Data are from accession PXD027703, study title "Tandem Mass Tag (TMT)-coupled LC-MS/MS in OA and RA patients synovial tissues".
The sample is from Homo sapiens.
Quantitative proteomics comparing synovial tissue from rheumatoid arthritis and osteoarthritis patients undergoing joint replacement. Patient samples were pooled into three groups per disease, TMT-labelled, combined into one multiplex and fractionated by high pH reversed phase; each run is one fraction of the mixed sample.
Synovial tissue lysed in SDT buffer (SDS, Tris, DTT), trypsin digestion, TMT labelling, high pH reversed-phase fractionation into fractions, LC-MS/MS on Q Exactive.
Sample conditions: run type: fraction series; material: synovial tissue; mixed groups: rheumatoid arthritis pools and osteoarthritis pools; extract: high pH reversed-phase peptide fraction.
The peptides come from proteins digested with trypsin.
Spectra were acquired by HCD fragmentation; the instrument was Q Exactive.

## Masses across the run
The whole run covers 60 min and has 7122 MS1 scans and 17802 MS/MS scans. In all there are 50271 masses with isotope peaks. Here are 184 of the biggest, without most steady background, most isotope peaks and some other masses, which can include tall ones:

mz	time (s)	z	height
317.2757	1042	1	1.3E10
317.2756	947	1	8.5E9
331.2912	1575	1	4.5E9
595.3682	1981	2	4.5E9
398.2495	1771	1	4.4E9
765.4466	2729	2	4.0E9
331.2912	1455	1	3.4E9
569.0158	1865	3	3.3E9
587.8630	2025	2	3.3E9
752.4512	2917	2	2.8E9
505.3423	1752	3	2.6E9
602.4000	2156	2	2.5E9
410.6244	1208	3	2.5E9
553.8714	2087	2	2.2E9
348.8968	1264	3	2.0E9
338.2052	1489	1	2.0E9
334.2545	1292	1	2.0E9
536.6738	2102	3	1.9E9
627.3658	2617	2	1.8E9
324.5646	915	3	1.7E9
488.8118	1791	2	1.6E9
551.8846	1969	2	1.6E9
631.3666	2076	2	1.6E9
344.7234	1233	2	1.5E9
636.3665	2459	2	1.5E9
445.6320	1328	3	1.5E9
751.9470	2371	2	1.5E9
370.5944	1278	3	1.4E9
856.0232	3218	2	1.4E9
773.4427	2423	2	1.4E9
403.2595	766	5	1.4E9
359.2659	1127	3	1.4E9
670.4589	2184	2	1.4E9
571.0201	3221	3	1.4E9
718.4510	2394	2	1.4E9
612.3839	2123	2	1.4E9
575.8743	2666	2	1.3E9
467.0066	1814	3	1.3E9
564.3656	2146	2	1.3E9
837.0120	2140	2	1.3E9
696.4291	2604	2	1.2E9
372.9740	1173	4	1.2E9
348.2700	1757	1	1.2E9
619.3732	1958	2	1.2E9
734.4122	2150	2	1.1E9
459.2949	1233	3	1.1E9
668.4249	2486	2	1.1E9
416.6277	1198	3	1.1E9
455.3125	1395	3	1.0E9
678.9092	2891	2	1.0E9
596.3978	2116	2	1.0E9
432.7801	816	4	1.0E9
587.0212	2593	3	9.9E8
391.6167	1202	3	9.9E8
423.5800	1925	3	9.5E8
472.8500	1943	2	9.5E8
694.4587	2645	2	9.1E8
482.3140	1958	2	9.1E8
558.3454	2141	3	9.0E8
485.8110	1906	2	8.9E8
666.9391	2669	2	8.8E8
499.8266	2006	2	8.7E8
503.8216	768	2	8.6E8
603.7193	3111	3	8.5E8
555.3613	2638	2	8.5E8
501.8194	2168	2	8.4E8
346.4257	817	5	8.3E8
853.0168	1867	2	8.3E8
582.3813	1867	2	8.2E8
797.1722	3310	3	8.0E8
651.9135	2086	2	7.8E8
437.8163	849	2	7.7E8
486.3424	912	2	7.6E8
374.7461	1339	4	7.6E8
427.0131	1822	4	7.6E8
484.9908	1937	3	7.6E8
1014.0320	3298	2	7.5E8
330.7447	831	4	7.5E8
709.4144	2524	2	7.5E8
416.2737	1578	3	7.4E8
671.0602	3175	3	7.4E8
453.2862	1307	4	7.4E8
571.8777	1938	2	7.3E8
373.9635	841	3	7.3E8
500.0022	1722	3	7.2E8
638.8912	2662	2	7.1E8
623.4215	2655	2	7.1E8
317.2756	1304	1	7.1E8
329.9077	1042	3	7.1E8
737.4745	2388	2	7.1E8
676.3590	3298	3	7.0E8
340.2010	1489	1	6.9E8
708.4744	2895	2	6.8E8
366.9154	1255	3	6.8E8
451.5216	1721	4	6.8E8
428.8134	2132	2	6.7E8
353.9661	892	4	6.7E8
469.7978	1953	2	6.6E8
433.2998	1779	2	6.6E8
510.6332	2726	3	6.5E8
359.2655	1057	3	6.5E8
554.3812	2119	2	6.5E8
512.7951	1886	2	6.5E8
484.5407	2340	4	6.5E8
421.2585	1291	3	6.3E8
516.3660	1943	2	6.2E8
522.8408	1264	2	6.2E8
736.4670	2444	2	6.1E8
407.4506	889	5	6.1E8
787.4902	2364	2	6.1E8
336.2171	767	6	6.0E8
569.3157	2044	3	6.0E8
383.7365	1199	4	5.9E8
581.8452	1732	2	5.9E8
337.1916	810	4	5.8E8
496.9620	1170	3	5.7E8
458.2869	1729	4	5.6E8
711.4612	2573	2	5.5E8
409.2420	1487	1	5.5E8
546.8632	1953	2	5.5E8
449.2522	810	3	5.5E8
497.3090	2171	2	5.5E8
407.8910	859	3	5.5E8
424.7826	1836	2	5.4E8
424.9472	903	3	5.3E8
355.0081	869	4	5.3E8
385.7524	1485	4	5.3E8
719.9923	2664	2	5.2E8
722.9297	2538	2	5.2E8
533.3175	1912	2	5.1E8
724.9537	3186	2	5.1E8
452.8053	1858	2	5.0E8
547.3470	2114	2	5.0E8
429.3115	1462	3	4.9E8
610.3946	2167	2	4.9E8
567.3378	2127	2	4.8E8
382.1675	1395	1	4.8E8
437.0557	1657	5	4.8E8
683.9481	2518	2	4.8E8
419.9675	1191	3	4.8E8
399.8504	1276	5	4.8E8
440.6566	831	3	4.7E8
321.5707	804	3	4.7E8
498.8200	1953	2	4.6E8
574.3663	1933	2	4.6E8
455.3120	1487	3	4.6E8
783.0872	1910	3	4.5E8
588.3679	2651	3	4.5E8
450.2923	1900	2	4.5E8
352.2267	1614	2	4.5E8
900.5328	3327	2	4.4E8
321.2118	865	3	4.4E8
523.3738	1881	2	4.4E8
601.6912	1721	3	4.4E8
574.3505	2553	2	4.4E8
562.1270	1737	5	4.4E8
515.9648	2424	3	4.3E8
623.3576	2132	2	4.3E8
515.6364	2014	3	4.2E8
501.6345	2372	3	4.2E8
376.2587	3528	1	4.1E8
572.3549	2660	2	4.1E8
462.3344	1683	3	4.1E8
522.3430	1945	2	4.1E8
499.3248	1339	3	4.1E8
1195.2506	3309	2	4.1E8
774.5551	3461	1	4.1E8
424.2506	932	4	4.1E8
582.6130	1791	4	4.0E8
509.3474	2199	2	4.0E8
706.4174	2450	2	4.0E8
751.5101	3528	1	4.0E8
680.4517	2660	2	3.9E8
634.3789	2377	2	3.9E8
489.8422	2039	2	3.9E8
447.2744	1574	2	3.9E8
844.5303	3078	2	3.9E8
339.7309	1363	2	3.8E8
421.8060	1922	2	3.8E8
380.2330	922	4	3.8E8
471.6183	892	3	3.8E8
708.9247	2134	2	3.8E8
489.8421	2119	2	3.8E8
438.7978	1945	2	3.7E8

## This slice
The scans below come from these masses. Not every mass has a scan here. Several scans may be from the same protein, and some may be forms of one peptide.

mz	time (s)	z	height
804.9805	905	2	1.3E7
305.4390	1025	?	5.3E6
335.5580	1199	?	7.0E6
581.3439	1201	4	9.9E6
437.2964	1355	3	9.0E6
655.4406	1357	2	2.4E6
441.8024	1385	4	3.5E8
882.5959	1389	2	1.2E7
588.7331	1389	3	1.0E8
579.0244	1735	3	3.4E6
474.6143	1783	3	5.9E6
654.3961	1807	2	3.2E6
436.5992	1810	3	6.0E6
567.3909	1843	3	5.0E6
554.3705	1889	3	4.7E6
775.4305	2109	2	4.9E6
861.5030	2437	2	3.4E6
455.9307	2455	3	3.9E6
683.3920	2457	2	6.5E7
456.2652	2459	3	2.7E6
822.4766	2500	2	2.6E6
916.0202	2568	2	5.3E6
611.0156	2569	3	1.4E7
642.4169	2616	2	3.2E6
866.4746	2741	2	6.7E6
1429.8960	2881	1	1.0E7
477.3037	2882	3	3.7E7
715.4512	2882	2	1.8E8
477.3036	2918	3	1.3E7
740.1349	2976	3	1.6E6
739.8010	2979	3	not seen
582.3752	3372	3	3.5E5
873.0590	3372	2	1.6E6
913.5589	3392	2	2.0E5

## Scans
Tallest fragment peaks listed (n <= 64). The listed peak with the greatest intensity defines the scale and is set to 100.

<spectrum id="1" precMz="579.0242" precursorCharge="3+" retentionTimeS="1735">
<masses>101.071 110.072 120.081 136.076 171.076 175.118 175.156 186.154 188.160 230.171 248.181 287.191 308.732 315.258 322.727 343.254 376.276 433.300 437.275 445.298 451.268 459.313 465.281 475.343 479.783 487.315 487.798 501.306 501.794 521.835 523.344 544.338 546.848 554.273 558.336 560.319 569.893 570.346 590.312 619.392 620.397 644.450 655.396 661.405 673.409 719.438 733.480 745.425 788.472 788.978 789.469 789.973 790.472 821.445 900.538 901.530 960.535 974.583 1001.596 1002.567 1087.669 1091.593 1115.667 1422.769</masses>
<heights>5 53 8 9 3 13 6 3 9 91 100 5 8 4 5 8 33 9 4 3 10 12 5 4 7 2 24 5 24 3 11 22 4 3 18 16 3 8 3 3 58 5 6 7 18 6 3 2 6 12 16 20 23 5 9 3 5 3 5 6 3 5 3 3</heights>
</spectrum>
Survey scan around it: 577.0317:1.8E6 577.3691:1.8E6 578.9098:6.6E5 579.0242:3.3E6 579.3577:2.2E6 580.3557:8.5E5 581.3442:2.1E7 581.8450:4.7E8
ID: (tmt)-GK(tmt)PC(cam)TIPFK(tmt)
Posterior probability: 0.99
Also possible: none
Ions assigned:
- y1, 376.276
- y2, 523.344
- y3, 620.397
- y4, 733.480
- b1, 287.191
- b2, 644.450
- b2^2+, 322.727
- b4, 901.530
- b4^2+, 451.268
- b5^2+, 501.794
- b6, 1115.667
- b6^2+, 558.336
- a6, 1087.669
- F immonium, 120.081
- intact tag, 230.171

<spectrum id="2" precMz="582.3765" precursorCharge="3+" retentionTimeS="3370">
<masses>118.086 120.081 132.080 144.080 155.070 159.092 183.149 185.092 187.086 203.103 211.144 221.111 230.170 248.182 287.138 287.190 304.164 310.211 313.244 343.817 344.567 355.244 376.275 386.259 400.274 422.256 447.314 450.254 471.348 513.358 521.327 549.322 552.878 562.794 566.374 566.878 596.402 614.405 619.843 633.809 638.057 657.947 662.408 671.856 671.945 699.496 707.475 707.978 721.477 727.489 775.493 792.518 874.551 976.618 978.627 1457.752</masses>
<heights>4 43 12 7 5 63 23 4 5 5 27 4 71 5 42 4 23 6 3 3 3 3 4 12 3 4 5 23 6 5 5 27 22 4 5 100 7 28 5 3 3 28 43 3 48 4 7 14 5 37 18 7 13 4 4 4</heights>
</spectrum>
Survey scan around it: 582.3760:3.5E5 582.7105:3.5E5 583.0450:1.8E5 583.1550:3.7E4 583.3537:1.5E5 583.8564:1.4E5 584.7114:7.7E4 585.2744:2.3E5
ID: (tmt)-GYVIIK(tmt)PLVWV
Posterior probability: 0.99
Also possible: none
Ions assigned:
- y1, 118.086
- y2, 304.164
- b1, 287.190
- b2, 450.254
- b3, 549.322
- b4, 662.408
- b5, 775.493
- b6^2+, 566.878
- b8^2+, 671.945
- b9^2+, 721.477
- a2, 422.256
- a3, 521.327
- internal PL-28, 183.149
- internal PL, 211.144
- internal PLV, 310.211
- internal IK(tmt), 471.348
- W immonium, 159.092
- intact tag, 230.170

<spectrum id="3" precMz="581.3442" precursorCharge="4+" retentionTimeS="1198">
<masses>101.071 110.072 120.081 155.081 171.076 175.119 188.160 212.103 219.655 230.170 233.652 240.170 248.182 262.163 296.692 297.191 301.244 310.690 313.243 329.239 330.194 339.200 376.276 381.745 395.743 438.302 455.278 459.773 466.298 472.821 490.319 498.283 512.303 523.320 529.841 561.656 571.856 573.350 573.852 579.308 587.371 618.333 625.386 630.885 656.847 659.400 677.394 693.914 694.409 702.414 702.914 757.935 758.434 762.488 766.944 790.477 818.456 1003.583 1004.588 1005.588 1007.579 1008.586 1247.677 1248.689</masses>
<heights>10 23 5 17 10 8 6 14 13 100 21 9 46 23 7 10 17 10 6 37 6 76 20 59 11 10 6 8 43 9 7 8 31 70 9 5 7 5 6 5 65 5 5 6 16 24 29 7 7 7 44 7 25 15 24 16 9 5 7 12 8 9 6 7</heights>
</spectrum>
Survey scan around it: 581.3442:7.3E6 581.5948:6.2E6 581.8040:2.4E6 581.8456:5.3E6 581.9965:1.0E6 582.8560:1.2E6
ID: (tmt)-VHGPGIQSGTTNK(tmt)PNK(tmt)
Posterior probability: 0.99
Also possible: none
Ions assigned:
- y1, 376.276
- y2, 490.319
- y3, 587.371
- y4^2+, 472.821
- y5^2+, 529.841
- y7^2+, 630.885
- y8^2+, 659.400
- y9^2+, 702.914
- y10^2+, 766.944
- b1, 329.239
- b2, 466.298
- b2^2+, 233.652
- b3, 523.320
- b3^2+, 262.163
- b4^2+, 310.690
- b5, 677.394
- b5^2+, 339.200
- b6, 790.477
- b6^2+, 395.743
- b7^2+, 459.773
- y6-17^2+, 571.856
- y9-18^2+, 693.914
- y10-18^2+, 757.935
- y10-17^2+, 758.434
- b5-18^2+, 330.194
- a1, 301.244
- a2, 438.302
- a6, 762.488
- internal GP, 155.081
- internal PN, 212.103
- Q immonium, 101.071
- H immonium, 110.072
- intact tag, 230.170

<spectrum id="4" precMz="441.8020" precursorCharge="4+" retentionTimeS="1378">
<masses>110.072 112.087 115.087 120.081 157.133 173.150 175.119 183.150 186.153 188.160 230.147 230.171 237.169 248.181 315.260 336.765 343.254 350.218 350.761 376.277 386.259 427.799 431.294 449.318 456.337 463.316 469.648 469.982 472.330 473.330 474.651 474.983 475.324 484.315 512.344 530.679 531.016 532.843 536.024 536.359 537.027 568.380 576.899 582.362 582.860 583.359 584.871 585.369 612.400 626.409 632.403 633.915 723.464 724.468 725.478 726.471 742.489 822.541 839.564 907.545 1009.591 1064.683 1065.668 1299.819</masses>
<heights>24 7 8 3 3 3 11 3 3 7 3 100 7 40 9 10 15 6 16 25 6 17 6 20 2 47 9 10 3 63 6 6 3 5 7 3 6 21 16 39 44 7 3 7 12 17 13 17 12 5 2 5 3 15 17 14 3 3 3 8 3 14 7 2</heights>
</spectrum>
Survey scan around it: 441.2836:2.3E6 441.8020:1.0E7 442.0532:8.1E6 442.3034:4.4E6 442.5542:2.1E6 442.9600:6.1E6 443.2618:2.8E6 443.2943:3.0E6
ID: (tmt)-LK(tmt)PGAPLRPK(tmt)
Posterior probability: 0.99
Also possible: none
Ions assigned:
- y1, 376.277
- y2, 473.330
- y2^2+, 237.169
- y5, 839.564
- y7^2+, 484.315
- y8, 1064.683
- y8^2+, 532.843
- y9^3+, 474.651
- b1, 343.254
- b2^2+, 350.761
- b4^2+, 427.799
- b5^2+, 463.316
- b7^2+, 568.380
- b8^3+, 431.294
- y3-17, 612.400
- y5-17, 822.541
- a1, 315.260
- internal K(tmt)PG, 512.344
- R-17 immonium, 112.087
- intact tag, 230.171
- y9^3+ iso1, 474.983

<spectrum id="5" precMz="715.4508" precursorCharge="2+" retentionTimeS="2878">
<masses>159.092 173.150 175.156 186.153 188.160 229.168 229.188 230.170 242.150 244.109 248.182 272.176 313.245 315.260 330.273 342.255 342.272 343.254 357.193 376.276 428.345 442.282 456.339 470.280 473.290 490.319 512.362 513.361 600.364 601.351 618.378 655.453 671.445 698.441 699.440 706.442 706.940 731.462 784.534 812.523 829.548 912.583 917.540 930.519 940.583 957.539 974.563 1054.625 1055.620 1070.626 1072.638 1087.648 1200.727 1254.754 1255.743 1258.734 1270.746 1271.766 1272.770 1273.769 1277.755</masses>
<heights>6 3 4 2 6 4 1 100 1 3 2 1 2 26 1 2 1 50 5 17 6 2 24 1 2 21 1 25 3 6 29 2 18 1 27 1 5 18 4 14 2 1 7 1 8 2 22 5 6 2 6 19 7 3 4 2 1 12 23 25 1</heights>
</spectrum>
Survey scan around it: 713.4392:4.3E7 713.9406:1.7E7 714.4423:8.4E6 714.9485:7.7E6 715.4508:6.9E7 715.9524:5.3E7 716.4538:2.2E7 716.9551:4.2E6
ID: (tmt)-LLGWIQNK(tmt)
Posterior probability: 0.99
Also possible: none
Ions assigned:
- y1, 376.276
- y2, 490.319
- y3, 618.378
- y4, 731.462
- y5, 917.540
- y6, 974.563
- y7, 1087.648
- b1, 343.254
- b2, 456.339
- b3, 513.361
- b4, 699.440
- b5, 812.523
- b6, 940.583
- b7, 1054.625
- y2-17, 473.290
- y3-18, 600.364
- y3-17, 601.351
- y6-17, 957.539
- y7-17, 1070.626
- a1, 315.260
- a2, 428.345
- a4, 671.445
- a5, 784.534
- a6, 912.583
- precursor-18^2+, 706.442
- precursor-17^2+, 706.940
- internal IQ, 242.150
- internal GW, 244.109
- internal LGW, 357.193
- W immonium, 159.092
- intact tag, 230.170
- b7 iso1, 1055.620

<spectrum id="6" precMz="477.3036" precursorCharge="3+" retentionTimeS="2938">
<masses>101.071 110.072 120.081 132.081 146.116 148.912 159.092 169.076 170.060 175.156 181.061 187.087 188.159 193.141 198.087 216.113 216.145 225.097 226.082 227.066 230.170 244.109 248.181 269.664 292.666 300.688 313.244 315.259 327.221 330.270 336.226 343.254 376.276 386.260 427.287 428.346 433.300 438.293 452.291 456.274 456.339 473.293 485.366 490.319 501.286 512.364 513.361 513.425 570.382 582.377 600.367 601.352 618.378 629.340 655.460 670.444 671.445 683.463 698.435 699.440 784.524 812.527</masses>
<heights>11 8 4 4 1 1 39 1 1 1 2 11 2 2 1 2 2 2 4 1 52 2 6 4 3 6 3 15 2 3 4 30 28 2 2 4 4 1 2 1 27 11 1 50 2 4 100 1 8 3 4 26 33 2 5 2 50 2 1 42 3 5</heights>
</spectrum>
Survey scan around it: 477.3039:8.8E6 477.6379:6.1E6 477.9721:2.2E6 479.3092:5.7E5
Same neutral mass as scan 5, in a different charge state. The peaks in common include scan 5's b1, b2, b3, b4, b5, y1, y2 and y3.
ID: (tmt)-LLGWIQNK(tmt)
Posterior probability: 0.99
Also possible: none
Ions assigned:
- y1, 376.276
- y2, 490.319
- y3, 618.378
- b1, 343.254
- b2, 456.339
- b3, 513.361
- b4, 699.440
- b5, 812.527
- y2-17, 473.293
- y3-18, 600.367
- y3-17, 601.352
- a1, 315.259
- a2, 428.346
- a3, 485.366
- a4, 671.445
- internal GW-28, 216.113
- internal GW, 244.109
- Q immonium, 101.071
- W immonium, 159.092
- intact tag, 230.170

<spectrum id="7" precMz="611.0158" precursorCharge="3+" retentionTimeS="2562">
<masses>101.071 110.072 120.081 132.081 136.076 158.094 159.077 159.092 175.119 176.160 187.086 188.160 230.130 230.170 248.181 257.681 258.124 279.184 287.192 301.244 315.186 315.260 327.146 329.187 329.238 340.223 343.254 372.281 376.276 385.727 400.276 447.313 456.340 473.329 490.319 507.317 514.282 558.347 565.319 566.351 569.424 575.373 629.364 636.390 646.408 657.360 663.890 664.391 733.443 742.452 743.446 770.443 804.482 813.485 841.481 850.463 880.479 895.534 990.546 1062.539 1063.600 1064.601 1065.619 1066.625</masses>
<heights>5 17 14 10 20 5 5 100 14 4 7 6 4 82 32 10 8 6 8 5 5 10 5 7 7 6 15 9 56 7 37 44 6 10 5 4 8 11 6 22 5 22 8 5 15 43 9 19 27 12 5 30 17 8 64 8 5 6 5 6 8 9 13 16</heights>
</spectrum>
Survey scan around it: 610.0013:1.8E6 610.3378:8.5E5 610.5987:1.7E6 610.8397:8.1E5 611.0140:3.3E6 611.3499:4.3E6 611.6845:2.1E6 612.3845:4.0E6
ID: (tmt)-GLPC(cam)LAWASAQAK(tmt)
Posterior probability: 0.99
Also possible: none
Ions assigned:
- y1, 376.276
- y2, 447.313
- y3, 575.373
- y4, 646.408
- y5, 733.443
- y6, 804.482
- b1, 287.192
- b2, 400.276
- b4, 657.360
- b5, 770.443
- b6, 841.481
- y3-17, 558.347
- a2, 372.281
- a4, 629.364
- a5, 742.452
- a6, 813.485
- internal AS, 159.077
- internal AW-28, 230.130
- internal AW, 258.124
- Q immonium, 101.071
- W immonium, 159.092
- intact tag, 230.170

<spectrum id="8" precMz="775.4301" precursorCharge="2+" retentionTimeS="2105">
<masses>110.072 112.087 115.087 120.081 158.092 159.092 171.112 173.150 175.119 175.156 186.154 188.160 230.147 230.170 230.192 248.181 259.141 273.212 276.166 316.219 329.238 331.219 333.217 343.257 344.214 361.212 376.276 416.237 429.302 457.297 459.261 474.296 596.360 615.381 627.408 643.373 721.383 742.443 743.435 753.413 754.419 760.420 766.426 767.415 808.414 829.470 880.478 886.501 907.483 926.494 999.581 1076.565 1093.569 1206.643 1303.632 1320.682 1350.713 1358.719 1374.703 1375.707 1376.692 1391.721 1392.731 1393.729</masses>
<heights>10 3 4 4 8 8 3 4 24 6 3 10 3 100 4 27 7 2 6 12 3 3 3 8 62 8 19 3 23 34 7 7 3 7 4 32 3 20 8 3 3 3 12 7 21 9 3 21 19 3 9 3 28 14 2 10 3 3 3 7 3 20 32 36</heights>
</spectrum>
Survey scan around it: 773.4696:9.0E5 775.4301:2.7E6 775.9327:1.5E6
ID: (tmt)-NLWVSGLSSTTR
Posterior probability: 0.99
Also possible: none
Ions assigned:
- y1, 175.119
- y2, 276.166
- y7, 721.383
- y8, 808.414
- y9, 907.483
- y10, 1093.569
- y11, 1206.643
- b1, 344.214
- b2, 457.297
- b3, 643.373
- b4, 742.443
- b5, 829.470
- b6, 886.501
- b7, 999.581
- y1-17, 158.092
- y2-17, 259.141
- b11-17, 1358.719
- a1, 316.219
- a2, 429.302
- a3, 615.381
- precursor-18^2+, 766.426
- internal GL, 171.112
- R-17 immonium, 112.087
- W immonium, 159.092
- intact tag, 230.170

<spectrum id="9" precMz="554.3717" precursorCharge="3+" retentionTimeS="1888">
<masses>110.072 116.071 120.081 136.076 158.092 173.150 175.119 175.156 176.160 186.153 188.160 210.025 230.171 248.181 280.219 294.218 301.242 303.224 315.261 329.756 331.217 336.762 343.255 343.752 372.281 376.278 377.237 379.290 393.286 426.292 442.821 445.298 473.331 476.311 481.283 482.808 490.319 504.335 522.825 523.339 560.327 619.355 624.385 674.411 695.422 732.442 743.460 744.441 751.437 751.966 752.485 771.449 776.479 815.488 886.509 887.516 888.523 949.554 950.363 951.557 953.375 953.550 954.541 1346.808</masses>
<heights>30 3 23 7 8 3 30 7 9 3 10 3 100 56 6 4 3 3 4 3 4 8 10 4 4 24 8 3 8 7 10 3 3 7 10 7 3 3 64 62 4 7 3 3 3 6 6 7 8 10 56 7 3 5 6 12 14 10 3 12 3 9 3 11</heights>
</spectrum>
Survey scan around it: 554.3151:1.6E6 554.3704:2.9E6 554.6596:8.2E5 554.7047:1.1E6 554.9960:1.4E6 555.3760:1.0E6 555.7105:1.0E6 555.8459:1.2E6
ID: not identified

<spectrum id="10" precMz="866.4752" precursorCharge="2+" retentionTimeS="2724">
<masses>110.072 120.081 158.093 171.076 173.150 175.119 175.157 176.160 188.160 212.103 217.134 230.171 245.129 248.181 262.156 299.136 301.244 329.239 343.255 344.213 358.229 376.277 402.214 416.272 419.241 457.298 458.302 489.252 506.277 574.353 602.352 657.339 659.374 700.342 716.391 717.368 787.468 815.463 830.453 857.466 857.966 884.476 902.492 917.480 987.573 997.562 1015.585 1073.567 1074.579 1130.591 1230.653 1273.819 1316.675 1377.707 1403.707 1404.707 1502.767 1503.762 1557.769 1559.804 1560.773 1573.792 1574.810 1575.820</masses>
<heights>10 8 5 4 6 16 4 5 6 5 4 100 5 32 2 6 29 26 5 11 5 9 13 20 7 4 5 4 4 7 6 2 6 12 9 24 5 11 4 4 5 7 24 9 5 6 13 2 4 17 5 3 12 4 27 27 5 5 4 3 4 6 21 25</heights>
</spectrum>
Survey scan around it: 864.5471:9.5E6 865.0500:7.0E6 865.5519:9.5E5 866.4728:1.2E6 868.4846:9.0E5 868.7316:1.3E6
ID: (tmt)-VSWGGVSIPNSPFR
Posterior probability: 0.99
Also possible: none
Ions assigned:
- y1, 175.119
- y3, 419.241
- y4, 506.277
- y6, 717.368
- y7, 830.453
- y8, 917.480
- y10, 1073.567
- y11, 1130.591
- y12, 1316.675
- y13, 1403.707
- b1, 329.239
- b2, 416.272
- b3, 602.352
- b4, 659.374
- b5, 716.391
- b6, 815.463
- b7, 902.492
- b8, 1015.585
- y1-17, 158.093
- y3-17, 402.214
- y4-17, 489.252
- y6-17, 700.342
- b7-18, 884.476
- b8-18, 997.562
- a1, 301.244
- a3, 574.353
- a6, 787.468
- precursor-18^2+, 857.466
- precursor-17^2+, 857.966
- internal PN, 212.103
- internal PF-28, 217.134
- internal PF, 245.129
- internal PNS, 299.136
- F immonium, 120.081
- intact tag, 230.171
- y13 iso1, 1404.707

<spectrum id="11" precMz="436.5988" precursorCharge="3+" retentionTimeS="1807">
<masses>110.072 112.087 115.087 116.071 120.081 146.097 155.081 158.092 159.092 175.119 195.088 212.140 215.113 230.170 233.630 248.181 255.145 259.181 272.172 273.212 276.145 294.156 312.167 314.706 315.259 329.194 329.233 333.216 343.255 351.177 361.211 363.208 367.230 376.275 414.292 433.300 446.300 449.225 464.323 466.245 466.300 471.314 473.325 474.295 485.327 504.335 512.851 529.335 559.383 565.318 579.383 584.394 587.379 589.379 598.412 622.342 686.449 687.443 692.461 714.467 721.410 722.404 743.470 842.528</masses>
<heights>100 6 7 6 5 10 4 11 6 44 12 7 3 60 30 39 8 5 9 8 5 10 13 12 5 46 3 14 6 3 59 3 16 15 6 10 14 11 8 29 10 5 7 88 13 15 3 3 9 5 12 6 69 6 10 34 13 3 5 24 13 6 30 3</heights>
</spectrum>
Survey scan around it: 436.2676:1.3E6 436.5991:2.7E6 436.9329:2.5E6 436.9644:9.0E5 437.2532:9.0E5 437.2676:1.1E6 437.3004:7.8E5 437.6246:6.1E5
ID: (tmt)-MLLVGVHGPR
Posterior probability: 0.99
Also possible: none
Ions assigned:
- y1, 175.119
- y2, 272.172
- y3, 329.194
- y4^2+, 233.630
- y5, 565.318
- y6, 622.342
- y7, 721.410
- b1, 361.211
- b2, 474.295
- b3, 587.379
- b4, 686.449
- b5, 743.470
- y1-17, 158.092
- y2-17, 255.145
- y3-17, 312.167
- y4-17, 449.225
- a1, 333.216
- a2, 446.300
- a3, 559.383
- internal GP, 155.081
- internal HG, 195.088
- internal GVH, 294.156
- internal GVHG, 351.177
- H immonium, 110.072
- R-17 immonium, 112.087
- intact tag, 230.170

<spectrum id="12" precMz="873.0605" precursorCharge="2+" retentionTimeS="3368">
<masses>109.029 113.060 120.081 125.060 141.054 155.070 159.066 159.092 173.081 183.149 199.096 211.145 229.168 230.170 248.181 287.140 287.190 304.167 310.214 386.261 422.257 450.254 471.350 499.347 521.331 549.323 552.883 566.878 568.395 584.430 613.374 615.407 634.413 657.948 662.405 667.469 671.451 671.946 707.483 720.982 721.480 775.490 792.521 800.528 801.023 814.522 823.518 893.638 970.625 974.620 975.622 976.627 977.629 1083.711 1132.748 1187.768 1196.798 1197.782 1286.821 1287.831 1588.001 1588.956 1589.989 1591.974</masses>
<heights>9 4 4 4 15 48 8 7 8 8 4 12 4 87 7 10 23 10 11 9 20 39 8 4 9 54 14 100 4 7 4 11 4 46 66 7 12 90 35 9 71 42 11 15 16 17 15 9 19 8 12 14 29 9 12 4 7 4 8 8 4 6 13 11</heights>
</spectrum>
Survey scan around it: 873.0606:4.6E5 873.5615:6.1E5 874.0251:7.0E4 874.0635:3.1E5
Same neutral mass as scan 2, at another charge and at about the same time. The peaks in common include scan 2's b2, b3, b4, b5, b6^2+, b8^2+, b9^2+ and y2.
ID: (tmt)-GYVIIK(tmt)PLVWV
Posterior probability: 0.99
Also possible: none
Ions assigned:
- y2, 304.167
- y5, 613.374
- y6, 970.625
- y7, 1083.711
- y8, 1196.798
- b1, 287.190
- b2, 450.254
- b3, 549.323
- b4, 662.405
- b5, 775.490
- b6, 1132.748
- b6^2+, 566.878
- b7^2+, 615.407
- b8^2+, 671.946
- b9^2+, 721.480
- b10^2+, 814.522
- a2, 422.257
- a3, 521.331
- a4, 634.413
- internal PL-28, 183.149
- internal PL, 211.145
- internal PLV, 310.214
- internal IK(tmt), 471.350
- internal IIK(tmt), 584.430
- internal K(tmt)PLV, 667.469
- W immonium, 159.092
- intact tag, 230.170

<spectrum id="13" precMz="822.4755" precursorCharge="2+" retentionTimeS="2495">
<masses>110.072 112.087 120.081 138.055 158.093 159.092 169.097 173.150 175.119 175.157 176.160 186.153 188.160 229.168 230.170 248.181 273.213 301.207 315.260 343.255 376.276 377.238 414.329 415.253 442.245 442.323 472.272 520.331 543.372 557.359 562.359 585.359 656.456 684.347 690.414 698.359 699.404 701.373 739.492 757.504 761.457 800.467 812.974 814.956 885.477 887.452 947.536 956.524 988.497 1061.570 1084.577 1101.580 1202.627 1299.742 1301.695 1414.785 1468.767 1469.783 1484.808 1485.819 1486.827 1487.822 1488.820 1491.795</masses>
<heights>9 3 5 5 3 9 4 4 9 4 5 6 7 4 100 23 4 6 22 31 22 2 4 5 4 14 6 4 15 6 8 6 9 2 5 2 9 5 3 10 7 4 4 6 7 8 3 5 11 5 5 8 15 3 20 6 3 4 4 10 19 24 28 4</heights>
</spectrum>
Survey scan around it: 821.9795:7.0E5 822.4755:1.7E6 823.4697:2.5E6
ID: (tmt)-IVTITWGGQNIGR
Posterior probability: 0.99
Also possible: none
Ions assigned:
- y1, 175.119
- y7, 701.373
- y8, 887.452
- y9, 988.497
- y10, 1101.580
- y11, 1202.627
- y12, 1301.695
- b1, 343.255
- b2, 442.323
- b3, 543.372
- b4, 656.456
- b5, 757.504
- b10, 1299.742
- y1-17, 158.093
- y4-17, 442.245
- y7-17, 684.347
- b5-18, 739.492
- a1, 315.260
- a2, 414.329
- internal VTIT, 415.253
- R-17 immonium, 112.087
- W immonium, 159.092
- intact tag, 230.170

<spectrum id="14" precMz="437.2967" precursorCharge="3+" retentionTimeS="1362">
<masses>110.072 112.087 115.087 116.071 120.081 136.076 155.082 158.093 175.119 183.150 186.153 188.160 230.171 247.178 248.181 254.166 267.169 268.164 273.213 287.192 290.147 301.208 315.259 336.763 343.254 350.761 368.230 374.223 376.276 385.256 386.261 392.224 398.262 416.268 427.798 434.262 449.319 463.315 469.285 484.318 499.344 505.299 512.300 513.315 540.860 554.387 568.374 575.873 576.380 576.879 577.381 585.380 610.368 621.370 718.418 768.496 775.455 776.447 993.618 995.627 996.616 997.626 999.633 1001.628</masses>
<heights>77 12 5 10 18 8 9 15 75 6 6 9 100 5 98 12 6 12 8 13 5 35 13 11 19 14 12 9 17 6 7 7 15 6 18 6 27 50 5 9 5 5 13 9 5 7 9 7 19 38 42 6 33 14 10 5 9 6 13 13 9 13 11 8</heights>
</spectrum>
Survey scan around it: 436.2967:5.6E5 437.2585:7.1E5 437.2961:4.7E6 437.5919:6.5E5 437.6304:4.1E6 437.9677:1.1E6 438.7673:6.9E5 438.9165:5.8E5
Compared with scan 4, the neutral mass is about 454.31 Da lighter. Shared peaks include scan 4's b1, b2^2+, b4^2+ and b5^2+. Moved by the same mass: that scan's y5 to 385.256 (y3 here), y8 to 610.368 (y6 here).
ID: (tmt)-LK(tmt)PGAPLR
Posterior probability: 0.99
Also possible: none
Ions assigned:
- y1, 175.119
- y3, 385.256
- y5, 513.315
- y6, 610.368
- y7^2+, 484.318
- b1, 343.254
- b2^2+, 350.761
- b4^2+, 427.798
- b5^2+, 463.315
- y1-17, 158.093
- y3-17, 368.230
- a1, 315.259
- R-17 immonium, 112.087
- intact tag, 230.171

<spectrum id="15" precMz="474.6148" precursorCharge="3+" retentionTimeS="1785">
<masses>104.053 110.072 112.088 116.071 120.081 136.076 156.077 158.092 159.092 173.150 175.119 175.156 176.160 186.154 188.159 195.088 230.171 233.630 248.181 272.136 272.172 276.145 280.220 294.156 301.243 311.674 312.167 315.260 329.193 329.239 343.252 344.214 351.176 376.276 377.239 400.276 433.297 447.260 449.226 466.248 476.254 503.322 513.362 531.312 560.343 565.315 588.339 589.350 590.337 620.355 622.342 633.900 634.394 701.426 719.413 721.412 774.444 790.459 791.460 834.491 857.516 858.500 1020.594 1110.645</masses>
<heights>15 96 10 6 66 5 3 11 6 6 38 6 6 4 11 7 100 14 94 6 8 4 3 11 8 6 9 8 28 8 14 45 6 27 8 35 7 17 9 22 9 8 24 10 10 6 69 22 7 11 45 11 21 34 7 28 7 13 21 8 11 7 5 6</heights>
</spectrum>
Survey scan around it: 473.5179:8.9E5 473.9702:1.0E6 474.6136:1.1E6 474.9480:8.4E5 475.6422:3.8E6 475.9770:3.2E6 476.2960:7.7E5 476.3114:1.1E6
Relative to scan 11, the neutral mass is about 114.05 Da heavier. Recurring here: that scan's y1, y2, y3, y4^2+, y6 and y7. Moved by the same mass: scan 11's b2 to 588.339 (b3 here), b3 to 701.426 (b4 here), b5 to 857.516 (b6 here).
ID: (tmt)-NMLLVGVHGPR
Posterior probability: 0.99
Also possible: none
Ions assigned:
- y1, 175.119
- y2, 272.172
- y3, 329.193
- y4, 466.248
- y4^2+, 233.630
- y6, 622.342
- y6^2+, 311.674
- y7, 721.412
- y8, 834.491
- b1, 344.214
- b3, 588.339
- b4, 701.426
- b6, 857.516
- y1-17, 158.092
- y3-17, 312.167
- y4-17, 449.226
- a2, 447.260
- a3, 560.343
- internal HG, 195.088
- internal GVH, 294.156
- internal GVHG, 351.176
- M immonium, 104.053
- H immonium, 110.072
- R-17 immonium, 112.088
- intact tag, 230.171

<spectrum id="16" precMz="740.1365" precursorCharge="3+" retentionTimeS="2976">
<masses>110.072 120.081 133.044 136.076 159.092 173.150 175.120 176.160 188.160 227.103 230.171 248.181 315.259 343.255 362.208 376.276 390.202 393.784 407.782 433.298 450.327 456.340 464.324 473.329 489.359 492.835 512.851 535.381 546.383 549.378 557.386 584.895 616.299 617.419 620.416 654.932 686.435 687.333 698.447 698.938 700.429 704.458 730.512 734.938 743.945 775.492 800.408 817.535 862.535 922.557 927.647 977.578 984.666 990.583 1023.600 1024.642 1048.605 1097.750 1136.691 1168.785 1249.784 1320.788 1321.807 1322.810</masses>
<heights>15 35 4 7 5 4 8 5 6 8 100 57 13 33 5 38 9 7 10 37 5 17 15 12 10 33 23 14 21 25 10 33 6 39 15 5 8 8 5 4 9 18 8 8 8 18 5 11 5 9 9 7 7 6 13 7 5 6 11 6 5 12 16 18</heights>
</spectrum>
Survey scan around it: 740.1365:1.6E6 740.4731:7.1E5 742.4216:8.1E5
ID: (tmt)-K(tmt)GGLIGLAAC(cam)SIALGK(tmt) as its M+2 isotope
Posterior probability: 0.99
Also possible: none
Ions assigned:
- y1, 376.276
- y2, 433.298
- y3, 546.383
- y4, 617.419
- y6, 817.535
- y8, 1048.605
- b4^2+, 407.782
- b5, 927.647
- b5^2+, 464.324
- b6, 984.666
- b6^2+, 492.835
- b7, 1097.750
- b7^2+, 549.378
- b8, 1168.785
- b8^2+, 584.895
- b9^2+, 620.416
- b10^2+, 700.429
- b11^2+, 743.945
- b11-18^2+, 734.938
- C(cam) immonium, 133.044
- intact tag, 230.171

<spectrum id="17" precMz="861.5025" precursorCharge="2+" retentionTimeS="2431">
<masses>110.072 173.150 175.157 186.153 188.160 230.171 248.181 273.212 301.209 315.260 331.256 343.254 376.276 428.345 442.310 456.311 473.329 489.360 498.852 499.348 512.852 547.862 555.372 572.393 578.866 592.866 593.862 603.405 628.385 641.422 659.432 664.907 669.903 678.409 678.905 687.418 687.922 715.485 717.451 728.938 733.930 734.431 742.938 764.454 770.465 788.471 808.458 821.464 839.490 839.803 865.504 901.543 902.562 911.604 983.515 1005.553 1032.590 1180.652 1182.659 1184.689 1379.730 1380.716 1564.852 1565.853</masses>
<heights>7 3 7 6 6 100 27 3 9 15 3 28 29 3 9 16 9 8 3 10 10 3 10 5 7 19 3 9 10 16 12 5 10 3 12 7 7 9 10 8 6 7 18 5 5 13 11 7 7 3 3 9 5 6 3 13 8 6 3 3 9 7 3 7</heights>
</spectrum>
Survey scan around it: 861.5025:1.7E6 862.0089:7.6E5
ID: (tmt)-LLFNPSGPYQK(tmt)
Posterior probability: 0.99
Also possible: none
Ions assigned:
- y1, 376.276
- y4, 764.454
- y5, 821.464
- y7, 1005.553
- y10, 1379.730
- b1, 343.254
- b3, 603.405
- b4, 717.451
- b6, 901.543
- a1, 315.260
- a2, 428.345
- intact tag, 230.171

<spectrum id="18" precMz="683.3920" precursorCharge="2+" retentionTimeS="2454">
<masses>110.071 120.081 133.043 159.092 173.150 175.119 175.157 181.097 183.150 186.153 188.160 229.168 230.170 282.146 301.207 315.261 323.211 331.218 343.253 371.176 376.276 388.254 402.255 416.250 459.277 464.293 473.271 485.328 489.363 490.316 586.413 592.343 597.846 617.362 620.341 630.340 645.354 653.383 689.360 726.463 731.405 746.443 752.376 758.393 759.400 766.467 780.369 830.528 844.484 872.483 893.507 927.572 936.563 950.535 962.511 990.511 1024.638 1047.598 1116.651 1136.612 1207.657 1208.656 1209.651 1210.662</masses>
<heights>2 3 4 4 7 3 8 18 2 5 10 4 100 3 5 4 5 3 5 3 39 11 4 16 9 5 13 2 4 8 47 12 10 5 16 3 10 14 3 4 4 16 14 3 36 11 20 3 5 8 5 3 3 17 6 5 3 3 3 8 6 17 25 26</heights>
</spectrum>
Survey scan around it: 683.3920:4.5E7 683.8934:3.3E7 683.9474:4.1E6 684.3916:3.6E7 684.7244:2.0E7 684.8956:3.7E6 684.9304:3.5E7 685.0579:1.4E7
ID: (tmt)-WGFC(cam)PIK(tmt)
Posterior probability: 0.99
Also possible: none
Ions assigned:
- y1, 376.276
- y2, 489.363
- y3, 586.413
- y4, 746.443
- y5, 893.507
- y6, 950.535
- b1, 416.250
- b2, 473.271
- b3, 620.341
- b4, 780.369
- b6, 990.511
- a1, 388.254
- a3, 592.343
- a4, 752.376
- a6, 962.511
- internal C(cam)PI, 371.176
- F immonium, 120.081
- C(cam) immonium, 133.043
- W immonium, 159.092
- intact tag, 230.170

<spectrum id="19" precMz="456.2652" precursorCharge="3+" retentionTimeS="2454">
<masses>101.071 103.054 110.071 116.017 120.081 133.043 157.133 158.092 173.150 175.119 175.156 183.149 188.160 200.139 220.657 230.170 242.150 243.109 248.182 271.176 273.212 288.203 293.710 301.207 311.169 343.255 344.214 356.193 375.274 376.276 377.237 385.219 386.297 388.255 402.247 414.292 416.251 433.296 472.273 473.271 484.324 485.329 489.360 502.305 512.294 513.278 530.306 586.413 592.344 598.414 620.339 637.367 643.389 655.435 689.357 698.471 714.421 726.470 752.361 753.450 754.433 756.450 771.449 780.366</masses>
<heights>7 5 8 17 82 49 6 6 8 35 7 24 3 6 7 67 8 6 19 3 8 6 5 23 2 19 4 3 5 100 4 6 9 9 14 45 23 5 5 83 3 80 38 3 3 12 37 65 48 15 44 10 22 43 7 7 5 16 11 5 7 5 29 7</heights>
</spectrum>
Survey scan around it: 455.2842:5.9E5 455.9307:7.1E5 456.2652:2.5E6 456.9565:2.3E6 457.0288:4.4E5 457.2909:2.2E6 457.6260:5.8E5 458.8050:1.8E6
ID: (tmt)-WGFC(cam)PIK(tmt) as its M+1 isotope
Posterior probability: 0.98
Also possible: none
Ions assigned:
- y1, 376.276
- y2, 489.360
- y3, 586.413
- y3^2+, 293.710
- b1, 416.251
- b2, 473.271
- b3, 620.339
- b4, 780.366
- a1, 388.255
- a3, 592.344
- F immonium, 120.081
- C(cam) immonium, 133.043
- intact tag, 230.170

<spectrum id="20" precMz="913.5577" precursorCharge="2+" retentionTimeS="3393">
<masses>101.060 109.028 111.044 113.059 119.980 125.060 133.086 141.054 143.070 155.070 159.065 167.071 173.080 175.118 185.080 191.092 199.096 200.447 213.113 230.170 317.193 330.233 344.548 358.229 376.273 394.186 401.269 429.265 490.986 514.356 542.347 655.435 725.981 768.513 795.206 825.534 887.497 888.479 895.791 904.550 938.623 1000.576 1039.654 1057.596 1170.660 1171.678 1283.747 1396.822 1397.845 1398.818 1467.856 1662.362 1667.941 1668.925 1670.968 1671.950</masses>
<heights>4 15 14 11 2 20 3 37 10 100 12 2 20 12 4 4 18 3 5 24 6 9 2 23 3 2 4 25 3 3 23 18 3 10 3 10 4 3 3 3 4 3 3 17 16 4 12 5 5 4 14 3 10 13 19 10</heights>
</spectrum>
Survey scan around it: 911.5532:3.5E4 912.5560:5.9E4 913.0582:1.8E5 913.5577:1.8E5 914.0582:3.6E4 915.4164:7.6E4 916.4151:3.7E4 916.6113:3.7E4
ID: (tmt)-QALLLGLTQLVEAAR as its M+1 isotope
Posterior probability: 0.99
Also possible: none
Ions assigned:
- y1, 175.118
- y3, 317.193
- y8, 887.497
- y9, 1000.576
- y10, 1057.596
- y12, 1283.747
- b1, 358.229
- b2, 429.265
- b3, 542.347
- b4, 655.435
- b5, 768.513
- b6, 825.534
- b7, 938.623
- b8, 1039.654
- a1, 330.233
- a2, 401.269
- a3, 514.356
- precursor-17^2+, 904.550
- intact tag, 230.170

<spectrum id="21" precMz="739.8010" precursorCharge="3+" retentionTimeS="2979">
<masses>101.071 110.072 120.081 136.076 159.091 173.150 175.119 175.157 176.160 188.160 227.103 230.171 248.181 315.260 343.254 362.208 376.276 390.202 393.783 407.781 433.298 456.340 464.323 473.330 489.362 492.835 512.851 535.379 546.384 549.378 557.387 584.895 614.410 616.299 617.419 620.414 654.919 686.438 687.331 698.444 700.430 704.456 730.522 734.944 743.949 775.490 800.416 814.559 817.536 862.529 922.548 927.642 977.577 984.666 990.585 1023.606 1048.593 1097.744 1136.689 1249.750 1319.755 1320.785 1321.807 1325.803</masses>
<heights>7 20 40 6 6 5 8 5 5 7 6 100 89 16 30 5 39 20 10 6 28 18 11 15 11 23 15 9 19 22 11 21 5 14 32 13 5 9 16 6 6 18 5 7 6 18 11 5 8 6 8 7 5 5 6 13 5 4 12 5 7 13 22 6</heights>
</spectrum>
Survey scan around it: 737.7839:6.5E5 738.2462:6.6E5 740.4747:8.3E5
ID: (tmt)-K(tmt)GGLIGLAAC(cam)SIALGK(tmt) as its M+1 isotope
Posterior probability: 0.99
Also possible: none
Ions assigned:
- y1, 376.276
- y2, 433.298
- y3, 546.384
- y4, 617.419
- y6, 817.536
- y7, 977.577
- y8, 1048.593
- b4, 814.559
- b4^2+, 407.781
- b5, 927.642
- b5^2+, 464.323
- b6, 984.666
- b6^2+, 492.835
- b7, 1097.744
- b7^2+, 549.378
- b8^2+, 584.895
- b9^2+, 620.414
- b10^2+, 700.430
- b11^2+, 743.949
- b11-18^2+, 734.944
- intact tag, 230.171

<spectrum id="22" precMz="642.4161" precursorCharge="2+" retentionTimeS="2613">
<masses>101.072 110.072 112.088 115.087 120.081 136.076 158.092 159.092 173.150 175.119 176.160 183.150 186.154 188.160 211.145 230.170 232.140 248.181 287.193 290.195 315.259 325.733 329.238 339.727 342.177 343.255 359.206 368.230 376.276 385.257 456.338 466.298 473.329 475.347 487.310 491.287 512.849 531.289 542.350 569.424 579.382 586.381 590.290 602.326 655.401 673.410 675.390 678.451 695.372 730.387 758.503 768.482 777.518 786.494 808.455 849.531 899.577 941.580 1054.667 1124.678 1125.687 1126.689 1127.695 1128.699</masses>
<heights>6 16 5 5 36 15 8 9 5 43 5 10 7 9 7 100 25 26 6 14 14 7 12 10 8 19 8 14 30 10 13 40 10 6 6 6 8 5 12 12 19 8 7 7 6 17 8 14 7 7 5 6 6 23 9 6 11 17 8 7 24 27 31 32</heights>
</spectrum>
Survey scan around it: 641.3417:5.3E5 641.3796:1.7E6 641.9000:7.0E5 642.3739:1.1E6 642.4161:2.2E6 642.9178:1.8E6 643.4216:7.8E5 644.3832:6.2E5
ID: (tmt)-LGSVSLIPLR
Posterior probability: 0.99
Also possible: none
Ions assigned:
- y1, 175.119
- y3, 385.257
- y9, 941.580
- b1, 343.255
- b3, 487.310
- b4, 586.381
- b5, 673.410
- b6, 786.494
- b7, 899.577
- y1-17, 158.092
- y3-17, 368.230
- b5-18, 655.401
- b6-18, 768.482
- a1, 315.259
- a6, 758.503
- R-17 immonium, 112.088
- intact tag, 230.170

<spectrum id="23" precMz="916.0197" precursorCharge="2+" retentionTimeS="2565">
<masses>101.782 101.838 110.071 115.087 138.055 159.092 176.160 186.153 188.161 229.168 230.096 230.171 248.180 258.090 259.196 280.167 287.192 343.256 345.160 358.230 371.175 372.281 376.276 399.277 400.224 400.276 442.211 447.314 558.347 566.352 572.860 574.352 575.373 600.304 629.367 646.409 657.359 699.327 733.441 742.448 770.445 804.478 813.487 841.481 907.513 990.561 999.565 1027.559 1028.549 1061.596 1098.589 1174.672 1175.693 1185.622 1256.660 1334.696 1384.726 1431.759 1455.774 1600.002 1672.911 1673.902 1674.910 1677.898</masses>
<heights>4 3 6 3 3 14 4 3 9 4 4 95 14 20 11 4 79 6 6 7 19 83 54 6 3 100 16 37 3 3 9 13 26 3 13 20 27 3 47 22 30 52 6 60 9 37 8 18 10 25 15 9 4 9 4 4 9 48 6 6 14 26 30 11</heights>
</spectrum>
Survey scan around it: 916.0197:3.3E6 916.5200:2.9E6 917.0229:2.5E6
The same neutral mass as scan 7, in a different charge state and at about the same time. Recurring here: that scan's b5, b6, y1, y2, y3, y4, y5 and y6.
ID: (tmt)-GLPC(cam)LAWASAQAK(tmt)
Posterior probability: 0.99
Also possible: none
Ions assigned:
- y1, 376.276
- y2, 447.314
- y3, 575.373
- y4, 646.409
- y5, 733.441
- y6, 804.478
- y7, 990.561
- y8, 1061.596
- y9, 1174.672
- y11, 1431.759
- b1, 287.192
- b2, 400.276
- b4, 657.359
- b5, 770.445
- b6, 841.481
- b7, 1027.559
- b8, 1098.589
- b9, 1185.622
- b10, 1256.660
- b11, 1384.726
- b12, 1455.774
- y3-17, 558.347
- a1, 259.196
- a2, 372.281
- a4, 629.367
- a5, 742.448
- a6, 813.487
- a7, 999.565
- precursor-17^2+, 907.513
- internal PC(cam)-28, 230.096
- internal PC(cam), 258.090
- internal C(cam)LA, 345.160
- internal LPC(cam), 371.175
- internal PC(cam)LA, 442.211
- internal PC(cam)LAWA, 699.327
- W immonium, 159.092
- intact tag, 230.171

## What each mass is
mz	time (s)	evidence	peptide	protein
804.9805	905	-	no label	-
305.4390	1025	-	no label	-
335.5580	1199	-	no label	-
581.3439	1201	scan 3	(tmt)-VHGPGIQSGTTNK(tmt)PNK(tmt)	FLNA
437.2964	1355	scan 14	(tmt)-LK(tmt)PGAPLR	FLNA
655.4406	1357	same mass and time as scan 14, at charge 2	(tmt)-LK(tmt)PGAPLR	FLNA
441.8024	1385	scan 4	(tmt)-LK(tmt)PGAPLRPK(tmt)	FLNA
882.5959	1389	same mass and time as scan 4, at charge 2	(tmt)-LK(tmt)PGAPLRPK(tmt)	FLNA
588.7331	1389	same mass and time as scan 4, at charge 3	(tmt)-LK(tmt)PGAPLRPK(tmt)	FLNA
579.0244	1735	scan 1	(tmt)-GK(tmt)PC(cam)TIPFK(tmt)	MRC2
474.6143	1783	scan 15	(tmt)-NMLLVGVHGPR	FLNA
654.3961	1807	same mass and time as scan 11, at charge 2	(tmt)-MLLVGVHGPR	FLNA
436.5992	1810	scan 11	(tmt)-MLLVGVHGPR	FLNA
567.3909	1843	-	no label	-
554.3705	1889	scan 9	no label	-
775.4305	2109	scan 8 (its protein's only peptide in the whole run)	(tmt)-NLWVSGLSSTTR	SAFB2 (rests on one peptide)
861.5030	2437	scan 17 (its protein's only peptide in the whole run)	(tmt)-LLFNPSGPYQK(tmt)	CKLF (rests on one peptide)
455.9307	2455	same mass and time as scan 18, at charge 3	(tmt)-WGFC(cam)PIK(tmt)	MRC2
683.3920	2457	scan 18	(tmt)-WGFC(cam)PIK(tmt)	MRC2
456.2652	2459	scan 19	(tmt)-WGFC(cam)PIK(tmt) as its M+1 isotope	MRC2
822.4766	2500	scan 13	(tmt)-IVTITWGGQNIGR	FLNA
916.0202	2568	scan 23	(tmt)-GLPC(cam)LAWASAQAK(tmt)	F2
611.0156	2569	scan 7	(tmt)-GLPC(cam)LAWASAQAK(tmt)	F2
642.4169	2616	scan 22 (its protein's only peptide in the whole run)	(tmt)-LGSVSLIPLR	ARAP1 (rests on one peptide)
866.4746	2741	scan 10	(tmt)-VSWGGVSIPNSPFR	FLNA
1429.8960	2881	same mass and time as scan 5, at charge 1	(tmt)-LLGWIQNK(tmt)	FLNA (or a close relative)
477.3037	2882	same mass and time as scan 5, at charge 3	(tmt)-LLGWIQNK(tmt)	FLNA (or a close relative)
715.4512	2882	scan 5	(tmt)-LLGWIQNK(tmt)	FLNA (or a close relative)
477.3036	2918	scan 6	(tmt)-LLGWIQNK(tmt)	FLNA (or a close relative)
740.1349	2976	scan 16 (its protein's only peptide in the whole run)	(tmt)-K(tmt)GGLIGLAAC(cam)SIALGK(tmt) as its M+2 isotope	VAC14 (rests on one peptide)
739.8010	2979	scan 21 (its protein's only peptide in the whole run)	(tmt)-K(tmt)GGLIGLAAC(cam)SIALGK(tmt) as its M+1 isotope	VAC14 (rests on one peptide)
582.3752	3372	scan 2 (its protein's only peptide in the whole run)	(tmt)-GYVIIK(tmt)PLVWV	APCS (rests on one peptide)
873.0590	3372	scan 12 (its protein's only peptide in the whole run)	(tmt)-GYVIIK(tmt)PLVWV	APCS (rests on one peptide)
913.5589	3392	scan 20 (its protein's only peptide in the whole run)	(tmt)-QALLLGLTQLVEAAR as its M+1 isotope	SSC5D (rests on one peptide)

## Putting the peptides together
- Scans 1, 18 and 19: 2 peptides of C-type mannose receptor 2 (MRC2, Q9UBG0). These scans cover residues 184-192 and 225-231 of its 1479 residues.
- Scans 3, 4, 5, 6, 10, 11, 13, 14 and 15: 8 peptides of Filamin-A (FLNA, P21333). These scans cover residues 172-179, 269-278, 551-563, 747-760, 1360-1375 and 2588-2598 of its 2647 residues. 1 of the peptides could also come from a close relative.